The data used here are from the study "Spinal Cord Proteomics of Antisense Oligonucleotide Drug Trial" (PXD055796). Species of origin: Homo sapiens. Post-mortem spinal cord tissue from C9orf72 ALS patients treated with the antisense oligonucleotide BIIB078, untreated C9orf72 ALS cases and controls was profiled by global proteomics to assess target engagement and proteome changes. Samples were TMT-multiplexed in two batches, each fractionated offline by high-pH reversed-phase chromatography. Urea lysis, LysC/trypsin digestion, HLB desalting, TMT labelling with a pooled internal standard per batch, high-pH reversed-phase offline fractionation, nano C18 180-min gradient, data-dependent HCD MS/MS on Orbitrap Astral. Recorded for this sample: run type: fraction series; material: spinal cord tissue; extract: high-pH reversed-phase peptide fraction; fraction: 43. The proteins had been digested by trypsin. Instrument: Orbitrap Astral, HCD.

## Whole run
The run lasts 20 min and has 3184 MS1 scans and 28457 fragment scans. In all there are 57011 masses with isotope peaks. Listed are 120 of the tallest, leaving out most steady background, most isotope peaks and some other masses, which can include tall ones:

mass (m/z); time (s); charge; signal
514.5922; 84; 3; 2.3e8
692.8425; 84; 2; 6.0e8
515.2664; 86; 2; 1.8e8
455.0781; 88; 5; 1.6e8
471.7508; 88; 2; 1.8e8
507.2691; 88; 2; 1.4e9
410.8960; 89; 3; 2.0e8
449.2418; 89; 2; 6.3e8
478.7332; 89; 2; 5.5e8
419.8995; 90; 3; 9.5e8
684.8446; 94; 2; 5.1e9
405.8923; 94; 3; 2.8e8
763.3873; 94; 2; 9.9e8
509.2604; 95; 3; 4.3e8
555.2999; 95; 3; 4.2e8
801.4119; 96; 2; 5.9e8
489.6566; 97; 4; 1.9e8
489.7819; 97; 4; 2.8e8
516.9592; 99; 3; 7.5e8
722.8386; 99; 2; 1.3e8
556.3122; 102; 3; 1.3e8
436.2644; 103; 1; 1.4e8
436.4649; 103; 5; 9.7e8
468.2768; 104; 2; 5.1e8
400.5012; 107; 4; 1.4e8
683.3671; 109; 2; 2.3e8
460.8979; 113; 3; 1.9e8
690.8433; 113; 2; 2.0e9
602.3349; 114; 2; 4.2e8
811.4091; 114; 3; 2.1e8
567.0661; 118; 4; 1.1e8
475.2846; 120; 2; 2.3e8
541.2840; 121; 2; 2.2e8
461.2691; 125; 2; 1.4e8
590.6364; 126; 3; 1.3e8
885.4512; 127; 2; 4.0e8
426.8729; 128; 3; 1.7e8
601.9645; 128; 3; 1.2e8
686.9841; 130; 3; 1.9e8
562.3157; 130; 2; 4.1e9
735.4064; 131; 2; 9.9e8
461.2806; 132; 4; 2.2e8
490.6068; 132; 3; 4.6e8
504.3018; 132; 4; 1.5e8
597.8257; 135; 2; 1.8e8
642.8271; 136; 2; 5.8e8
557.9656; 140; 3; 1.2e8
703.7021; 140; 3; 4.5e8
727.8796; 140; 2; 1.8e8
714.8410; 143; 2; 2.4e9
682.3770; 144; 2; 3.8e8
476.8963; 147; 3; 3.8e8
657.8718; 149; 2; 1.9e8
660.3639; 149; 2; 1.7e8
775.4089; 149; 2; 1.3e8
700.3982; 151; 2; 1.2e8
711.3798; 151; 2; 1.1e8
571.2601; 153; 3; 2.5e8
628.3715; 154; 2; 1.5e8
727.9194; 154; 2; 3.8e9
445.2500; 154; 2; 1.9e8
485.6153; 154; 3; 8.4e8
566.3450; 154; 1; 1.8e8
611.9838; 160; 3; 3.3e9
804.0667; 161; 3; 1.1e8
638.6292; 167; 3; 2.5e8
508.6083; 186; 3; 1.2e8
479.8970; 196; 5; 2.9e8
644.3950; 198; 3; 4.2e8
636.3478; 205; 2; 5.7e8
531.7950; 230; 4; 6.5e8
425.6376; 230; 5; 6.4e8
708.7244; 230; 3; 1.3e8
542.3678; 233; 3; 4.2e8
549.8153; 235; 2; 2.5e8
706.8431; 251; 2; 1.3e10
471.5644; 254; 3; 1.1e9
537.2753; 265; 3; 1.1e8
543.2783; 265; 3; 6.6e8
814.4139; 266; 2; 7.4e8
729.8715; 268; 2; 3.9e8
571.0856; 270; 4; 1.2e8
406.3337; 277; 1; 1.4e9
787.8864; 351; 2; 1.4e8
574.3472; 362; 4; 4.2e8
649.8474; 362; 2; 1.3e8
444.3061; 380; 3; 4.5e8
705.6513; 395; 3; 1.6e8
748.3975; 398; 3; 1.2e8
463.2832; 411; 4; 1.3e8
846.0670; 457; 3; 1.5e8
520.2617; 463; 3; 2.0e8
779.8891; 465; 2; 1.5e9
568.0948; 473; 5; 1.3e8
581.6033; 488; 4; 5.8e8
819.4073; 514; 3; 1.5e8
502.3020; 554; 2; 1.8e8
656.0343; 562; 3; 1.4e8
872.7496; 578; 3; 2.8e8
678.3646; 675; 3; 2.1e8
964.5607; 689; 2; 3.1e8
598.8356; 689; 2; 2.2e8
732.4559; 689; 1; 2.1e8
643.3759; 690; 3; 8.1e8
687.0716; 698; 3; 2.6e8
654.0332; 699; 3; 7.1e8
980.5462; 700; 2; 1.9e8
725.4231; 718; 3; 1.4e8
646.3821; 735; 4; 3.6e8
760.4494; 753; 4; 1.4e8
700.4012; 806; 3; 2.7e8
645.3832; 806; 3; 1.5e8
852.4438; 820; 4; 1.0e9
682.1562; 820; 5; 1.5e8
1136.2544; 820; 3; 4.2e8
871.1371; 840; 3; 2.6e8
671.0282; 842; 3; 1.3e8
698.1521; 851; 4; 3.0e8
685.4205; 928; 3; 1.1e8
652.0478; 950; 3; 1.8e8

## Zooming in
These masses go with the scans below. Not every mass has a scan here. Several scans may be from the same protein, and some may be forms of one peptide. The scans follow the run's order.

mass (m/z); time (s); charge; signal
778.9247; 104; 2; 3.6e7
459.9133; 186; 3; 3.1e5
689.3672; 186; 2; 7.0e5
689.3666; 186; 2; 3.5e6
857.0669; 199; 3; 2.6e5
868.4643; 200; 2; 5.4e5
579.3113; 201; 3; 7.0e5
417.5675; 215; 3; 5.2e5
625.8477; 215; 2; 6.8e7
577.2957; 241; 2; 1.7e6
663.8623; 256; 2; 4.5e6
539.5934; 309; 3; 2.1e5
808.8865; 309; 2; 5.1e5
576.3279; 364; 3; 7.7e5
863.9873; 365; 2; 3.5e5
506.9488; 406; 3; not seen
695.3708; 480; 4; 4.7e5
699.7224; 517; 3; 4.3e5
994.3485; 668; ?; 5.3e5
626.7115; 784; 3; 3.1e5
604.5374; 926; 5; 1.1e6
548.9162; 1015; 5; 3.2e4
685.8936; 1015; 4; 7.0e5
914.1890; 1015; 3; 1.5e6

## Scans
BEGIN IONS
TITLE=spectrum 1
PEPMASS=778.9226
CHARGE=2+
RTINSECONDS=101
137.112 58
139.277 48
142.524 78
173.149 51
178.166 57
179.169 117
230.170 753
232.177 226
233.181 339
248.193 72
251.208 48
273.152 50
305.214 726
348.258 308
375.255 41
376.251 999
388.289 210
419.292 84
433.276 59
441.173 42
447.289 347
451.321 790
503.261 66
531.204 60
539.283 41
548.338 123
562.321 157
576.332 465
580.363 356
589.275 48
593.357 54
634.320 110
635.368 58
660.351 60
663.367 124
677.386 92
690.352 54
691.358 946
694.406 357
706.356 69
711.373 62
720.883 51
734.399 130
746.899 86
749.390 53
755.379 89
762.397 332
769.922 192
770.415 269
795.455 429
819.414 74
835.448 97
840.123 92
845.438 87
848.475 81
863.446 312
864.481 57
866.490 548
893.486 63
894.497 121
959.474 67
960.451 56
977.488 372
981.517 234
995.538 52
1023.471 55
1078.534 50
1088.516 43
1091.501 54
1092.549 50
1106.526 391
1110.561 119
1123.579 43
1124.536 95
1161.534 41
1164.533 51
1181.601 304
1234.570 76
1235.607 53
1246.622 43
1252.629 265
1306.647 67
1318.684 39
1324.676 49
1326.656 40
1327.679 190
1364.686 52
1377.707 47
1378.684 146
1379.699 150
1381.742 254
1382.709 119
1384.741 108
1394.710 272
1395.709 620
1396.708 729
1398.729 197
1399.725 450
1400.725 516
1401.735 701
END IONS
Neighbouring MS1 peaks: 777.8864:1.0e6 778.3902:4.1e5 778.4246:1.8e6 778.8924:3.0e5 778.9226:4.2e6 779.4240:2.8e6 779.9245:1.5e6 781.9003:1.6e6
Peptide candidates:
- [TMTpro]-AAEDATNEK[TMTpro] [0.99]
Source protein: Neurofilament light polypeptide (NEFL, P07196)
Ion assignments: 305.21 -> tag ion | 348.26 -> a1 | 376.25 -> b1 | 419.29 -> a2 | 447.29 -> b2 | 451.32 -> y1 | 548.34 -> a3 | 576.33 -> b3 | 580.36 -> y2 | 663.37 -> a4 | 677.39 -> y3-NH3 | 691.36 -> b4 | 694.41 -> y3 | 734.40 -> a5 | 762.40 -> b5 | 769.92 -> parent-H2O(2+) | 770.42 -> parent-NH3(2+) | 795.46 -> y4 | 835.45 -> a6 | 845.44 -> b6-H2O | 848.48 -> y5-H2O | 863.45 -> b6 | 866.49 -> y5 | 959.47 -> b7-H2O | 977.49 -> b7 | 981.52 -> y6 | 1078.53 -> a8 | 1088.52 -> b8-H2O | 1092.55 -> y7-H2O | 1106.53 -> b8 | 1110.56 -> y7 | 1181.60 -> y8

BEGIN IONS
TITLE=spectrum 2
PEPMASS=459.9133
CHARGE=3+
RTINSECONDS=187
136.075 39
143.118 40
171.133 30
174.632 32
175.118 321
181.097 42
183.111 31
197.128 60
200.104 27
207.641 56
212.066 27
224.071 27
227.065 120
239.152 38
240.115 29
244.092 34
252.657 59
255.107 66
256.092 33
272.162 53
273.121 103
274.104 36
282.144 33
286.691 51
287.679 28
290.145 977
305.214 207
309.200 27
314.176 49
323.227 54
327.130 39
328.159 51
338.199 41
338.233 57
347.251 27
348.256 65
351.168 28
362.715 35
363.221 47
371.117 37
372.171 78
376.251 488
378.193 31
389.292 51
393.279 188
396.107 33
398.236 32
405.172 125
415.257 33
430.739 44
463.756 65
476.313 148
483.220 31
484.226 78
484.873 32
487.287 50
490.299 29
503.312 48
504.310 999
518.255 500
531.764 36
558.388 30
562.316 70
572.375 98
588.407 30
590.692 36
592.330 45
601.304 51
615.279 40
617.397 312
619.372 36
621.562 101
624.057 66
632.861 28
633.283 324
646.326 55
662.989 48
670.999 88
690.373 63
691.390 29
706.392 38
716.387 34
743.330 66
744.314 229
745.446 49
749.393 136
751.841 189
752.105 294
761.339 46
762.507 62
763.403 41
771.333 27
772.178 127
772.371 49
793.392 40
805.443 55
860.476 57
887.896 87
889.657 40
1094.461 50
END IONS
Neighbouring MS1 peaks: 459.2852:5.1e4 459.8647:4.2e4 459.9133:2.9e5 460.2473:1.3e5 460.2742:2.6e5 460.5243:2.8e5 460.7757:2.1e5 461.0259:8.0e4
Peptide candidates:
- [TMTpro]-AQLQDLN[Deamidated]DR [0.99]
Source protein: Neurofilament light polypeptide (NEFL, P07196)
Ion assignments: 175.12 -> y1 | 244.09 -> int(QD) | 273.12 -> y2-NH3 | 290.15 -> y2 | 305.21 -> tag ion | 348.26 -> a1 | 372.17 -> y6-H2O(2+) | 376.25 -> b1 | 405.17 -> y3 | 476.31 -> a2 | 487.29 -> b2-NH3 | 504.31 -> b2 | 518.26 -> y4 | 617.40 -> b3 | 633.28 -> y5 | 743.33 -> y6-H2O | 744.31 -> y6-NH3 | 745.45 -> b4 | 761.34 -> y6 | 860.48 -> b5

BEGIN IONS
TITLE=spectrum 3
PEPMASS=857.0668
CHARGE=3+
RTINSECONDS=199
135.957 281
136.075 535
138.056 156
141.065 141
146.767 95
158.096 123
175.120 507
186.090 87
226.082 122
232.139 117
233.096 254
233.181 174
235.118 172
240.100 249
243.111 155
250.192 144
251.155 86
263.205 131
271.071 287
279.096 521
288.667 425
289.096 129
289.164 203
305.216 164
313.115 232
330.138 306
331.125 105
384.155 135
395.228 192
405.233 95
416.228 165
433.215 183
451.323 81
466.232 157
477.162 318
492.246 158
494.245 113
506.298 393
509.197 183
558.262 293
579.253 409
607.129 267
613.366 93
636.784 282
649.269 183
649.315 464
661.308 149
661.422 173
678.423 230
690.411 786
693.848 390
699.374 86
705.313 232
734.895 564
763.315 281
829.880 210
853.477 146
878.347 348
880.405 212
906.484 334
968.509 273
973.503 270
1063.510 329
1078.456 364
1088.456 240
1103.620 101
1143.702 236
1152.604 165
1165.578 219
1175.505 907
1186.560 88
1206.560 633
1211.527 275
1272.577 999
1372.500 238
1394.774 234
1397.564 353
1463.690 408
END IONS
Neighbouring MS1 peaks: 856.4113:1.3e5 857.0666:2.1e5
Peptide candidates:
- [TMTpro]-QSGLYDSQNPPTVN[Deamidated]NC[Carbamidomethyl]AQDR [0.90]
- [TMTpro]-QSGLYDSQNPPTVNN[Deamidated]C[Carbamidomethyl]AQDR [0.05]
Positional isomers that this scan does not fully resolve.
Source protein: Formin-binding protein 1 (FNBP1, Q96RU3)
Ion assignments (top candidate): 136.08 -> Y immonium | 175.12 -> y1 | 305.22 -> tag ion | 313.12 -> int(DSQ-H2O) | 330.14 -> int(SQN) | 331.13 -> int(DSQ) | 395.23 -> int(PPTV) | 579.25 -> y10-H2O(2+) | 636.78 -> y11(2+) | 649.27 -> y5 | 690.41 -> b4 | 763.32 -> y6 | 853.48 -> b5 | 878.35 -> y7 | 968.51 -> b6 | 1078.46 -> y9 | 1165.58 -> b8-H2O | 1175.51 -> y10 | 1272.58 -> y11

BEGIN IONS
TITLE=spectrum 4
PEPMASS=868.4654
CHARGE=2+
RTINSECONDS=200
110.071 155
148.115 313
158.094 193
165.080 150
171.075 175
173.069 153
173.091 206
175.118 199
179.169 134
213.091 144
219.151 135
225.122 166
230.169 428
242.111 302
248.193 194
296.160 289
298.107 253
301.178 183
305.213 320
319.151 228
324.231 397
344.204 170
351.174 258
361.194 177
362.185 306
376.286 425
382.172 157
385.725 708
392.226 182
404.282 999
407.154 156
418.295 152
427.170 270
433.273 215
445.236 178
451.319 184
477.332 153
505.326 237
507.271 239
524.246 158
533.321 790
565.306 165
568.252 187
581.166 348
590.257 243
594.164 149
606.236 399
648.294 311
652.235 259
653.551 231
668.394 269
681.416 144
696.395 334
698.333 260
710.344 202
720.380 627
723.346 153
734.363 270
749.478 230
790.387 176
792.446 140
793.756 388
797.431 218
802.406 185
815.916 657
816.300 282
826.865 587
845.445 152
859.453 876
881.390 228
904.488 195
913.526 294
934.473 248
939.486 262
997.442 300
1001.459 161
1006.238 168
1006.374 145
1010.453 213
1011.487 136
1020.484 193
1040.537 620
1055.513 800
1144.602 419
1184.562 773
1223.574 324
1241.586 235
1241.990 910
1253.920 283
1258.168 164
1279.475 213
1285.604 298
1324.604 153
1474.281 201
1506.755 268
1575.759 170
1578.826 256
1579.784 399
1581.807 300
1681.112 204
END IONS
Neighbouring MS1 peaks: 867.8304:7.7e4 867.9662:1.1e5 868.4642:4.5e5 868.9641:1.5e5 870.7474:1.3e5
Peptide candidates:
- [TMTpro]-VEYTEEETK[TMTpro] [0.99]
Source protein: Tryptophan 5-hydroxylase 2 (TPH2, Q8IWU9)
Ion assignments: 305.21 -> tag ion | 376.29 -> a1 | 404.28 -> b1 | 451.32 -> y1 | 505.33 -> a2 | 533.32 -> b2 | 668.39 -> a3 | 681.42 -> y3 | 696.40 -> b3 | 792.45 -> y4-H2O | 797.43 -> b4 | 859.45 -> parent-H2O(2+) | 939.49 -> y5 | 1040.54 -> y6 | 1055.51 -> b6 | 1184.56 -> b7 | 1285.60 -> b8

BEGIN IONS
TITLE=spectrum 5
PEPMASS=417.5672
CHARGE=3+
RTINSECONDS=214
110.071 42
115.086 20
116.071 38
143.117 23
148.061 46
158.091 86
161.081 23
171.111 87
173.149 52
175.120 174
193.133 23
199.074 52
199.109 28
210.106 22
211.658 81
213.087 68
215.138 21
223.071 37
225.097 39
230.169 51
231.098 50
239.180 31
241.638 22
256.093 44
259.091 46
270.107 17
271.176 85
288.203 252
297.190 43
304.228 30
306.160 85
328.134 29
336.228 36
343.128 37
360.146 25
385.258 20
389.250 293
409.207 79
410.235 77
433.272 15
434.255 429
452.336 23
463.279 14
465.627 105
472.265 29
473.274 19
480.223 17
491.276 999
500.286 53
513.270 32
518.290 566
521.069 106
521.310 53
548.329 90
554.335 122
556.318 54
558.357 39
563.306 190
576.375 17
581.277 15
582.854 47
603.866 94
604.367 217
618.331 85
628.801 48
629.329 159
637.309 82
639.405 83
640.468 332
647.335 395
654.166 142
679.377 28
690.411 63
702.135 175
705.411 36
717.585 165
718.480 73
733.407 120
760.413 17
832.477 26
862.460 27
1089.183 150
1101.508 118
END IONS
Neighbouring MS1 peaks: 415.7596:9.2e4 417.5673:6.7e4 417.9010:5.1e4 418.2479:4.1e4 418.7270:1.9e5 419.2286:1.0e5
Peptide candidates:
- [TMTpro]-EGLEETLR [0.99]
Source protein: Neurofilament light polypeptide (NEFL, P07196)
Ion assignments: 143.12 -> int(GL-CO) | 158.09 -> y1-NH3 | 171.11 -> int(GL) | 175.12 -> y1 | 213.09 -> int(ET-H2O) | 215.14 -> int(TL) | 231.10 -> int(ET) | 259.09 -> int(EE) | 271.18 -> y2-NH3 | 288.20 -> y2 | 389.25 -> y3 | 434.26 -> b1 | 463.28 -> a2 | 473.27 -> b2-H2O | 491.28 -> b2 | 500.29 -> y4-H2O | 518.29 -> y4 | 576.38 -> a3 | 604.37 -> b3 | 629.33 -> y5-H2O | 647.34 -> y5 | 705.41 -> a4 | 733.41 -> b4 | 760.41 -> y6 | 862.46 -> b5

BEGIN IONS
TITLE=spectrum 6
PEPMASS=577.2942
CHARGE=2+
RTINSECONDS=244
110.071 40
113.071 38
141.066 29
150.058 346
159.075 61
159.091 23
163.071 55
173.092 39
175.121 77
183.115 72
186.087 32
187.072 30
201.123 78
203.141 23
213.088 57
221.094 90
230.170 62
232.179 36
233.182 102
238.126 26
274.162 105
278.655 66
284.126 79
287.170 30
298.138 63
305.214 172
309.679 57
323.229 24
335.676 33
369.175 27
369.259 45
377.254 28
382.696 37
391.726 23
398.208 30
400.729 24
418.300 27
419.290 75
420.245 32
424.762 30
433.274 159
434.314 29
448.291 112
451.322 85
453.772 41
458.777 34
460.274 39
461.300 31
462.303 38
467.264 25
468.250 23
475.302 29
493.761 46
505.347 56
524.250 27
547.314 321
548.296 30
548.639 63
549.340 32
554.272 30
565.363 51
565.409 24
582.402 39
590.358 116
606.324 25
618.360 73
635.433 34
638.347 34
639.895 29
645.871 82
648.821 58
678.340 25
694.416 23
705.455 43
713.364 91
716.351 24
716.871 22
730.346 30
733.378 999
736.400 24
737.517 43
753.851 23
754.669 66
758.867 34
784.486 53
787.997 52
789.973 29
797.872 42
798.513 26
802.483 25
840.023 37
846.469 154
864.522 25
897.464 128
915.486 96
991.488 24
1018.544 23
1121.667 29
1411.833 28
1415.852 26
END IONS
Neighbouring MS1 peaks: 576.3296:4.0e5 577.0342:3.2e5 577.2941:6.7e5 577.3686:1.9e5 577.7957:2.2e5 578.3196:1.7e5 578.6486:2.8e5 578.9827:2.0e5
Peptide candidates:
- [TMTpro]-QNADISAM [0.99]
Source protein: Neurofilament light polypeptide (NEFL, P07196)
Ion assignments: 150.06 -> y1 | 221.09 -> y2 | 305.21 -> tag ion | 433.27 -> b1 | 547.31 -> b2 | 590.36 -> a3 | 618.36 -> b3 | 716.35 -> b4-NH3 | 733.38 -> b4 | 846.47 -> b5 | 915.49 -> b6-H2O

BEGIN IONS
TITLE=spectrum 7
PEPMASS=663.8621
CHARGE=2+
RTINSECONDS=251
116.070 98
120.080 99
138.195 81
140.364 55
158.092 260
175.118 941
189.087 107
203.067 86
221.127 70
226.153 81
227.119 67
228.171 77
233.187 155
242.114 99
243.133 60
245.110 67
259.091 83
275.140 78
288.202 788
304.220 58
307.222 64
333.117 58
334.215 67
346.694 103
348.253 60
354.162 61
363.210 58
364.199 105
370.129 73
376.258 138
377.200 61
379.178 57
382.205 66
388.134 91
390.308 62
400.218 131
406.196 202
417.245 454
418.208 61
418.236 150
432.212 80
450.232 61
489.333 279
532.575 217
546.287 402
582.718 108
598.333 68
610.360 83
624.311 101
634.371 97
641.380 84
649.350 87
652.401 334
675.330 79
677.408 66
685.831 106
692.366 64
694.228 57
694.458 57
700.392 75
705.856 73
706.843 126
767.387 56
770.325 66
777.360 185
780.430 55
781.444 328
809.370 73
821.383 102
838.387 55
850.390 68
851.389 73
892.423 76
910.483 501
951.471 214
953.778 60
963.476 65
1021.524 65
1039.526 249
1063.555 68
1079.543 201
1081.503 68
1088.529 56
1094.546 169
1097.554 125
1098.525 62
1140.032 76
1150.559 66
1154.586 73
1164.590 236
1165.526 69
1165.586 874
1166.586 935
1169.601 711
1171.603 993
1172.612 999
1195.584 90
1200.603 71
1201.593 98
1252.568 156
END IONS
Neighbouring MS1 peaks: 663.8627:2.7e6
Peptide candidates:
- [TMTpro]-ALYEQ[Deamidated]EIR [0.99]
Source protein: Neurofilament light polypeptide (NEFL, P07196)
Ion assignments: 158.09 -> y1-NH3 | 175.12 -> y1 | 288.20 -> y2 | 348.25 -> a1 | 376.26 -> b1 | 388.13 -> int(EQ[Deamidated]E) | 400.22 -> y3-NH3 | 406.20 -> int(LYE) | 417.25 -> y3 | 489.33 -> b2 | 546.29 -> y4 | 652.40 -> b3 | 675.33 -> y5 | 781.44 -> b4 | 821.38 -> y6-NH3 | 838.39 -> y6 | 910.48 -> b5 | 951.47 -> y7 | 1021.52 -> b6-H2O | 1039.53 -> b6

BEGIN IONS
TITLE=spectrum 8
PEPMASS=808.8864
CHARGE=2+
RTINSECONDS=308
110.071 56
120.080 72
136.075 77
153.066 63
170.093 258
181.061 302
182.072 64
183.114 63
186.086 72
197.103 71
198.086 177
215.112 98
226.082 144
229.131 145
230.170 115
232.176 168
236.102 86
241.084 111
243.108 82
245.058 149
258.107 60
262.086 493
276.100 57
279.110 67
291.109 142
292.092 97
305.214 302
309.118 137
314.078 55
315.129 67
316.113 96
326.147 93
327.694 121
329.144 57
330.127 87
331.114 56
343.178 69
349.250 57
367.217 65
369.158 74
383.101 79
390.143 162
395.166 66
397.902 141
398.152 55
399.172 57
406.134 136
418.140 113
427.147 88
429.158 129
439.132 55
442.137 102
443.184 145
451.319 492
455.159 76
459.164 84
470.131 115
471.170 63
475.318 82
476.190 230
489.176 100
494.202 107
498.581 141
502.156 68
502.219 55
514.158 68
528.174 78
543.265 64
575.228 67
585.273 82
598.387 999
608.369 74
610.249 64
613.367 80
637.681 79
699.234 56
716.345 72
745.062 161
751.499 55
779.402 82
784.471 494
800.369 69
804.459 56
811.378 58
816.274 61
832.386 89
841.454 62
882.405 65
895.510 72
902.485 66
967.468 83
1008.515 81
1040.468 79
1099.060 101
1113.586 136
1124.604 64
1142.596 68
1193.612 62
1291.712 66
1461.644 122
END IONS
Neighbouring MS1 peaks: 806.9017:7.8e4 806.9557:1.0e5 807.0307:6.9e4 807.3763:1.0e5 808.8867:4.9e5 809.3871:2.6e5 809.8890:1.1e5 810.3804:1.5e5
Peptide candidates:
- NM[Oxidation]QNAEEWFK[TMTpro] [0.99]
Source protein: Neurofilament light polypeptide (NEFL, P07196)
Ion assignments: 120.08 -> F immonium | 198.09 -> b2-CH4SO | 245.06 -> b2-NH3 | 262.09 -> b2 | 305.21 -> tag ion | 315.13 -> int(NAE) | 326.15 -> b3-CH4SO | 330.13 -> int(AEE) | 390.14 -> b3 | 443.18 -> int(QNAE) | 451.32 -> y1 | 575.23 -> b5 | 598.39 -> y2 | 784.47 -> y3 | 800.37 -> parent-NH3(2+) | 816.27 -> b7-NH3 | 1113.59 -> y6

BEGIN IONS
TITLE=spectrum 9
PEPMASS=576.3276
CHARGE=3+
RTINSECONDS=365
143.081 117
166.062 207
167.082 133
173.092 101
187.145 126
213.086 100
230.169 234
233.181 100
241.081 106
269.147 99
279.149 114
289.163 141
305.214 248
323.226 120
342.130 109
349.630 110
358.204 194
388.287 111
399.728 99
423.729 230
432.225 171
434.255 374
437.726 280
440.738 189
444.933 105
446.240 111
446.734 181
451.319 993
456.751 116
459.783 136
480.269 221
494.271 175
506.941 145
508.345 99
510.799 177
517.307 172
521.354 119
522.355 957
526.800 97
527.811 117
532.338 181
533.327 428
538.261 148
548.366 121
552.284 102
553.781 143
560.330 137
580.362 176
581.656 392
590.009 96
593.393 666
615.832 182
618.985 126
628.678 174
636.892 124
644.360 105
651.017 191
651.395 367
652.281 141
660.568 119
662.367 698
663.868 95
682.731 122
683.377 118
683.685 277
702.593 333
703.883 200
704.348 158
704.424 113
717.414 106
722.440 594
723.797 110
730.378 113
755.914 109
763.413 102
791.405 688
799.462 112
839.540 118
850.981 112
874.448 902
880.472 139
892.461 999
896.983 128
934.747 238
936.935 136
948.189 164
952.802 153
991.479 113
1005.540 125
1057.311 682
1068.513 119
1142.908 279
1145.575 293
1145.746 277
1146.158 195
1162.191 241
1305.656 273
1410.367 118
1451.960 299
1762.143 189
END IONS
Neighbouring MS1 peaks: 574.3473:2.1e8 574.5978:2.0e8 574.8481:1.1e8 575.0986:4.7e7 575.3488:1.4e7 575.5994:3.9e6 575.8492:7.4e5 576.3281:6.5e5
Peptide candidates:
- [TMTpro]-EVEETIEAAK[TMTpro] [0.99]
Source protein: Neurofilament light polypeptide (NEFL, P07196)
Ion assignments: 305.21 -> tag ion | 434.26 -> b1 | 451.32 -> y1 | 459.78 -> y6-H2O(2+) | 522.36 -> y2 | 533.33 -> b2 | 593.39 -> y3 | 644.36 -> b3-H2O | 662.37 -> b3 | 704.42 -> y4-H2O | 722.44 -> y4 | 763.41 -> a4 | 791.41 -> b4 | 874.45 -> b5-H2O | 892.46 -> b5 | 1005.54 -> b6

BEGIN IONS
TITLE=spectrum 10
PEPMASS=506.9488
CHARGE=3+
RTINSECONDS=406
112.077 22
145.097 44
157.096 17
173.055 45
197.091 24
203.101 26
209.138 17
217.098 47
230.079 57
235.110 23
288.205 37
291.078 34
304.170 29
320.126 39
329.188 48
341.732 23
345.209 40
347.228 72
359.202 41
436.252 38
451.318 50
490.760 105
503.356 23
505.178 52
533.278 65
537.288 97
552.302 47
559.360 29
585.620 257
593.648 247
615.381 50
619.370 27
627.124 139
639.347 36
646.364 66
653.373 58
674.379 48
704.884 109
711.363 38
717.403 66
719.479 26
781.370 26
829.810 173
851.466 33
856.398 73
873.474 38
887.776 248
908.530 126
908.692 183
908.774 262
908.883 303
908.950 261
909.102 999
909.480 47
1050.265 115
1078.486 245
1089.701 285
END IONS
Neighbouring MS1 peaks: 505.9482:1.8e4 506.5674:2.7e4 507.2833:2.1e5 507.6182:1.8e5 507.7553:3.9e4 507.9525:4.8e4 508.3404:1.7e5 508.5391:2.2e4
Peptide candidates: no peptide assigned

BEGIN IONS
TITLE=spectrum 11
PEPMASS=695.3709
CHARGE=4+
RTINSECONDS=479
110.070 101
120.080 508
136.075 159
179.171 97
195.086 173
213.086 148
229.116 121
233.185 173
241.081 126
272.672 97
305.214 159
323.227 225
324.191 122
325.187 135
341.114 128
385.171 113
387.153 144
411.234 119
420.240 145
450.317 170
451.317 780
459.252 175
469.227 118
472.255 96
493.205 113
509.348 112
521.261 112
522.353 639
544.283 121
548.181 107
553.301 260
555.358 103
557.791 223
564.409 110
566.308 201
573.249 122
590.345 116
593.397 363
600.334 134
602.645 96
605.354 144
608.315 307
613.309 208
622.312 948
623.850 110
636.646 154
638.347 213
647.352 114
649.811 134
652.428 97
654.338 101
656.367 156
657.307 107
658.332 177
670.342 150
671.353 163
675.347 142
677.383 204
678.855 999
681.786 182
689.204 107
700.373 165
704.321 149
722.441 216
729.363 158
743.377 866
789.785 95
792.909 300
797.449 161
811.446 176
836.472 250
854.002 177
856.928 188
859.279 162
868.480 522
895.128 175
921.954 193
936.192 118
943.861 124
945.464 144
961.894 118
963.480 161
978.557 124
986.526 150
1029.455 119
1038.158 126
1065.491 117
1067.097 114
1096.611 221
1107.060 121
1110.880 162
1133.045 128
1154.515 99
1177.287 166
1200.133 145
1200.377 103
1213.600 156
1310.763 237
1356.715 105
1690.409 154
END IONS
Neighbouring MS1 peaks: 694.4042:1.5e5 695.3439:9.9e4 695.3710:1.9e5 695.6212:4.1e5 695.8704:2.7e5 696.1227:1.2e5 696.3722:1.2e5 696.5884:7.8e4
Compared with scan 9, this peptide measures about 1051.49 Da heavier. The peaks in common include scan 9's y1, y2, y3 and y4.
Peptide candidates:
- [TMTpro]-TSHVQEEQIEVEETIEAAK[TMTpro] [0.99]
Source protein: Neurofilament light polypeptide (NEFL, P07196)
Ion assignments: 110.07 -> H immonium | 305.21 -> tag ion | 420.24 -> b5-H2O(2+) | 451.32 -> y1 | 522.35 -> y2 | 593.40 -> y3 | 613.31 -> b8-H2O(2+) | 622.31 -> b8(2+) | 647.35 -> y9(2+) | 670.34 -> b9-NH3(2+) | 678.86 -> b9(2+) | 722.44 -> y4 | 743.38 -> b10(2+) | 792.91 -> b11(2+) | 921.95 -> b13(2+) | 963.48 -> b14-H2O(2+) | 986.53 -> b6 | 1356.72 -> b9

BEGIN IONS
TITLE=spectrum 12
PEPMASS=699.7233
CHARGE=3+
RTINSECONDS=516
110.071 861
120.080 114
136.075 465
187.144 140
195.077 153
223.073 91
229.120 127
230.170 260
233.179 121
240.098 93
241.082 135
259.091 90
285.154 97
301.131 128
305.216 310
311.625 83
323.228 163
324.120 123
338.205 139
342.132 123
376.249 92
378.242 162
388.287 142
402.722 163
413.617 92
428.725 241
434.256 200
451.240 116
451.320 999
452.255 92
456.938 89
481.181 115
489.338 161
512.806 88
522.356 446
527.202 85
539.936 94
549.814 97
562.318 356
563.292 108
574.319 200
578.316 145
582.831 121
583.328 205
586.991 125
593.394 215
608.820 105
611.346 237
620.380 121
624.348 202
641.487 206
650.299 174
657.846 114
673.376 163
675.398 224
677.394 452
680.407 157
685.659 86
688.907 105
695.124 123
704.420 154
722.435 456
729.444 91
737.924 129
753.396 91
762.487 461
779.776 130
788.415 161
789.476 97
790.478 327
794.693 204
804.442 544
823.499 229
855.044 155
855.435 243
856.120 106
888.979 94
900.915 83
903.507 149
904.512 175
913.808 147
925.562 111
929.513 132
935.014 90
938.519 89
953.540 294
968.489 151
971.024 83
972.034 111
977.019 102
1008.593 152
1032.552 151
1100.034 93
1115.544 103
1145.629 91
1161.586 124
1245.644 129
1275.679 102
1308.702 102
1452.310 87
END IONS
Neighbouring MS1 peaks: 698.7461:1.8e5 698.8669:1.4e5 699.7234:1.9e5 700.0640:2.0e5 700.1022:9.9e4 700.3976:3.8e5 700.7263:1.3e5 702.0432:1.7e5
Against scan 9, the neutral mass is about 370.19 Da heavier. Recurring here: that scan's b1, y1, y2, y3 and y4. Shifted by that mass: scan 9's b2 to 903.51 (b5 here), b3 to 1032.55 (b6 here), b4 to 1161.59 (b7 here).
Peptide candidates:
- [TMTpro]-EQIEVEETIEAAK[TMTpro] [0.99]
Source protein: Neurofilament light polypeptide (NEFL, P07196)
Ion assignments: 305.22 -> tag ion | 434.26 -> b1 | 451.32 -> y1 | 522.36 -> y2 | 562.32 -> b2 | 593.39 -> y3 | 675.40 -> b3 | 704.42 -> y4-H2O | 722.44 -> y4 | 804.44 -> b4 | 903.51 -> b5 | 1032.55 -> b6 | 1161.59 -> b7

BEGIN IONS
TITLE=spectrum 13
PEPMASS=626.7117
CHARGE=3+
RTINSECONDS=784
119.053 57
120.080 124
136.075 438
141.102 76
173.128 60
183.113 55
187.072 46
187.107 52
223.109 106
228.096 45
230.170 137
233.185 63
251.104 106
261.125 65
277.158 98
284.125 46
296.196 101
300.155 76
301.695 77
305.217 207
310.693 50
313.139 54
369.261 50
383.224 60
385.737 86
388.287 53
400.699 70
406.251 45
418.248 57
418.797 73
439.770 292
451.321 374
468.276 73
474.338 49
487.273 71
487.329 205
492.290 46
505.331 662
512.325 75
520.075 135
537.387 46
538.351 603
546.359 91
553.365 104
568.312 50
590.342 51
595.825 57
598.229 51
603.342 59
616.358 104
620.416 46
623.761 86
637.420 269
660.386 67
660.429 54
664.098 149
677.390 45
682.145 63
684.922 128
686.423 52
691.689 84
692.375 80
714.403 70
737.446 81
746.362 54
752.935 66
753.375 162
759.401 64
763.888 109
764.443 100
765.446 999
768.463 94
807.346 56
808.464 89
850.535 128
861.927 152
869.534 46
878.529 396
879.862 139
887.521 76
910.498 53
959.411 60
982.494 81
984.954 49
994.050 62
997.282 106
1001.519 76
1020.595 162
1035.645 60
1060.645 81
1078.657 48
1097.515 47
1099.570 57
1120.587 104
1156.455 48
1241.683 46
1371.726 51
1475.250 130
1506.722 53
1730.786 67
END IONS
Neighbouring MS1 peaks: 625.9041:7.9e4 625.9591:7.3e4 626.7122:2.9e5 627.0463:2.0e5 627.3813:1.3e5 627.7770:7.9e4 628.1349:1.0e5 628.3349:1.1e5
Peptide candidates:
- [TMTpro]-SIPYIISYVSK[TMTpro] [0.99]
Source protein: Oxaloacetate tautomerase FAHD1, mitochondrial (FAHD1, Q6P587)
Ion assignments: 136.08 -> Y immonium | 305.22 -> tag ion | 451.32 -> y1 | 492.29 -> y6-NH3(2+) | 505.33 -> b2 | 538.35 -> y2 | 637.42 -> y3 | 737.45 -> a4 | 765.45 -> b4 | 850.54 -> a5 | 878.53 -> b5 | 887.52 -> y5 | 1060.65 -> b7-H2O | 1078.66 -> b7

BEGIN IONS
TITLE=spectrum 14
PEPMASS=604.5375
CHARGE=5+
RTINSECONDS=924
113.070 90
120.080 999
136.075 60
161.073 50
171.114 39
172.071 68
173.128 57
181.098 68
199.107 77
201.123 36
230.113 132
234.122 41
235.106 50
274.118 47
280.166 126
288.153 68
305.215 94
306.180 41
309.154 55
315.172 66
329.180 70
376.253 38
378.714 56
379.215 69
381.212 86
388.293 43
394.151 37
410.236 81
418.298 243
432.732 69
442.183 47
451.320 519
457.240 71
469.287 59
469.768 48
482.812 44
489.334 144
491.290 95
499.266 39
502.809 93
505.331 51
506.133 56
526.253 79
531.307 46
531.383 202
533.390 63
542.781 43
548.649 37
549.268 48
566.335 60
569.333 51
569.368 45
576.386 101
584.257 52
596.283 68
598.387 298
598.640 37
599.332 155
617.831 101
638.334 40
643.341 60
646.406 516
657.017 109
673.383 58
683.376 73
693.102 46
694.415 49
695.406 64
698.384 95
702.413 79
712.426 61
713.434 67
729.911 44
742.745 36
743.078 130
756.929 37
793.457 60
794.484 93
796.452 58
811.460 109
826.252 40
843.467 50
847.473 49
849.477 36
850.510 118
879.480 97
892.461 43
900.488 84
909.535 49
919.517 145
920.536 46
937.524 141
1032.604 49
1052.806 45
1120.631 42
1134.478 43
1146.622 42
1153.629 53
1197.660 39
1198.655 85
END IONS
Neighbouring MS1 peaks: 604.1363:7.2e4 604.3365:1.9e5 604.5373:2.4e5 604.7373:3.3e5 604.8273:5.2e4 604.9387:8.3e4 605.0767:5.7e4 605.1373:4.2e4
Peptide candidates:
- [TMTpro]-LLDFGSLSNLQVTQPTVGMNFK[TMTpro] picked at isotope +1 [0.98]
Source protein: Small ribosomal subunit protein eS17 (RPS17, P08708)
Ion assignments: 120.08 -> F immonium | 171.11 -> int(PT-CO) | 173.13 -> int(SL-CO) | 181.10 -> int(PT-H2O) | 199.11 -> int(PT) | 201.12 -> int(SL) | 230.11 -> int(TQ) | 288.15 -> int(SLS) | 305.22 -> tag ion | 329.18 -> int(QVT) | 418.30 -> b1 | 451.32 -> y1 | 457.24 -> int(QVTQ) | 531.38 -> b2 | 598.39 -> y2 | 599.33 -> y8(2+) | 646.41 -> b3 | 694.42 -> y3-H2O | 695.41 -> y3-NH3 | 712.43 -> y3 | 713.43 -> y3 M+1 | 843.47 -> y4 | 900.49 -> y5 | 909.54 -> a6 | 919.52 -> b6-H2O | 937.52 -> b6 | 1032.60 -> b7-H2O | 1197.66 -> y8 | 1198.66 -> y8 M+1

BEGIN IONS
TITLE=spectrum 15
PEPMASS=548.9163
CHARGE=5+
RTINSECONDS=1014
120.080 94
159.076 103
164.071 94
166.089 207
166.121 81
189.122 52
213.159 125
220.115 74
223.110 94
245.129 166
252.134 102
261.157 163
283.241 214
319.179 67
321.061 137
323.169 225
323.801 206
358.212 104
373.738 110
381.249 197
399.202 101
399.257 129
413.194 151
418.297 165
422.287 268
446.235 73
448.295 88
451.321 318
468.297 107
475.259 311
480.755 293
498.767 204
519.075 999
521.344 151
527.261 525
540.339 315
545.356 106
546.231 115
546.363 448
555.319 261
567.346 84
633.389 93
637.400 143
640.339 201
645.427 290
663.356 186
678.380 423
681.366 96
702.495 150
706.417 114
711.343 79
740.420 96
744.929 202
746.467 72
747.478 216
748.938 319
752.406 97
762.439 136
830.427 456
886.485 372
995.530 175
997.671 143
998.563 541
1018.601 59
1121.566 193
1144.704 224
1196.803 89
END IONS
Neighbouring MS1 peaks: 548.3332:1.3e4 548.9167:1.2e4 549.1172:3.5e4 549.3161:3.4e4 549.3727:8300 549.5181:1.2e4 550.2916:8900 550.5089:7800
Peptide candidates:
- [TMTpro]-IQVTPPGFQLVFLPFADDK[TMTpro] [0.99]
Source protein: X-ray repair cross-complementing protein 6 (XRCC6, P12956)
Ion assignments: 120.08 -> F immonium | 252.13 -> int(PPG) | 358.21 -> int(FLP) | 399.20 -> int(PPGF) | 418.30 -> b1 | 451.32 -> y1 | 498.77 -> y6(2+) | 527.26 -> int(PPGFQ) | 546.36 -> b2 | 555.32 -> y7(2+) | 640.34 -> int(PPGFQL) | 645.43 -> b3 | 663.36 -> y3-H2O | 678.38 -> y9(2+) | 681.37 -> y3 | 746.47 -> b4 | 752.41 -> y4

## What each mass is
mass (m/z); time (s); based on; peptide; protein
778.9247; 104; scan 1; [TMTpro]-AAEDATNEK[TMTpro]; NEFL
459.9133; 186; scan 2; [TMTpro]-AQLQDLN[Deamidated]DR; NEFL
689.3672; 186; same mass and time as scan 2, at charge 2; [TMTpro]-AQLQDLN[Deamidated]DR; NEFL
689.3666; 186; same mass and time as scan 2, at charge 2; [TMTpro]-AQLQDLN[Deamidated]DR; NEFL
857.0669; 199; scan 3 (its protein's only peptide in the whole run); [TMTpro]-QSGLYDSQNPPTVN[Deamidated]NC[Carbamidomethyl]AQDR (site uncertain); FNBP1 (rests on one peptide)
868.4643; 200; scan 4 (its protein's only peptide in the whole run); [TMTpro]-VEYTEEETK[TMTpro]; TPH2 (rests on one peptide)
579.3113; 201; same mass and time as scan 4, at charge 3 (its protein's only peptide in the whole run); [TMTpro]-VEYTEEETK[TMTpro]; TPH2 (rests on one peptide)
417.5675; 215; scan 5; [TMTpro]-EGLEETLR; NEFL
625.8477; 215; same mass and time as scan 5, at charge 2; [TMTpro]-EGLEETLR; NEFL
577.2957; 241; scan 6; [TMTpro]-QNADISAM; NEFL
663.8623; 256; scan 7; [TMTpro]-ALYEQ[Deamidated]EIR; NEFL
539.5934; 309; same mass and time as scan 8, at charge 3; NM[Oxidation]QNAEEWFK[TMTpro]; NEFL
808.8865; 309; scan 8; NM[Oxidation]QNAEEWFK[TMTpro]; NEFL
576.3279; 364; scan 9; [TMTpro]-EVEETIEAAK[TMTpro]; NEFL
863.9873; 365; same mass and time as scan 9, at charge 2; [TMTpro]-EVEETIEAAK[TMTpro]; NEFL
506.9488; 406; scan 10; unlabelled; -
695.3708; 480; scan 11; [TMTpro]-TSHVQEEQIEVEETIEAAK[TMTpro]; NEFL
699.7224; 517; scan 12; [TMTpro]-EQIEVEETIEAAK[TMTpro]; NEFL
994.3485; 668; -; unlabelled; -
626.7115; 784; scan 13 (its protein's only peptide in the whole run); [TMTpro]-SIPYIISYVSK[TMTpro]; FAHD1 (rests on one peptide)
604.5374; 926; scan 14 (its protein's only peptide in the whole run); [TMTpro]-LLDFGSLSNLQVTQPTVGMNFK[TMTpro] picked at isotope +1; RPS17 (rests on one peptide)
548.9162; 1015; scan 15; [TMTpro]-IQVTPPGFQLVFLPFADDK[TMTpro]; XRCC6
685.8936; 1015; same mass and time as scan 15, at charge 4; [TMTpro]-IQVTPPGFQLVFLPFADDK[TMTpro]; XRCC6
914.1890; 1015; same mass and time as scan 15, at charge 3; [TMTpro]-IQVTPPGFQLVFLPFADDK[TMTpro]; XRCC6

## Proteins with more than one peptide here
- Scans 1, 2, 5, 6, 7, 8, 9, 11 and 12: 9 peptides of Neurofilament light polypeptide (NEFL, P07196). These scans cover residues 92-100, 137-144, 149-157, 165-172, 272-281, 340-347 and 444-462 of its 543 residues.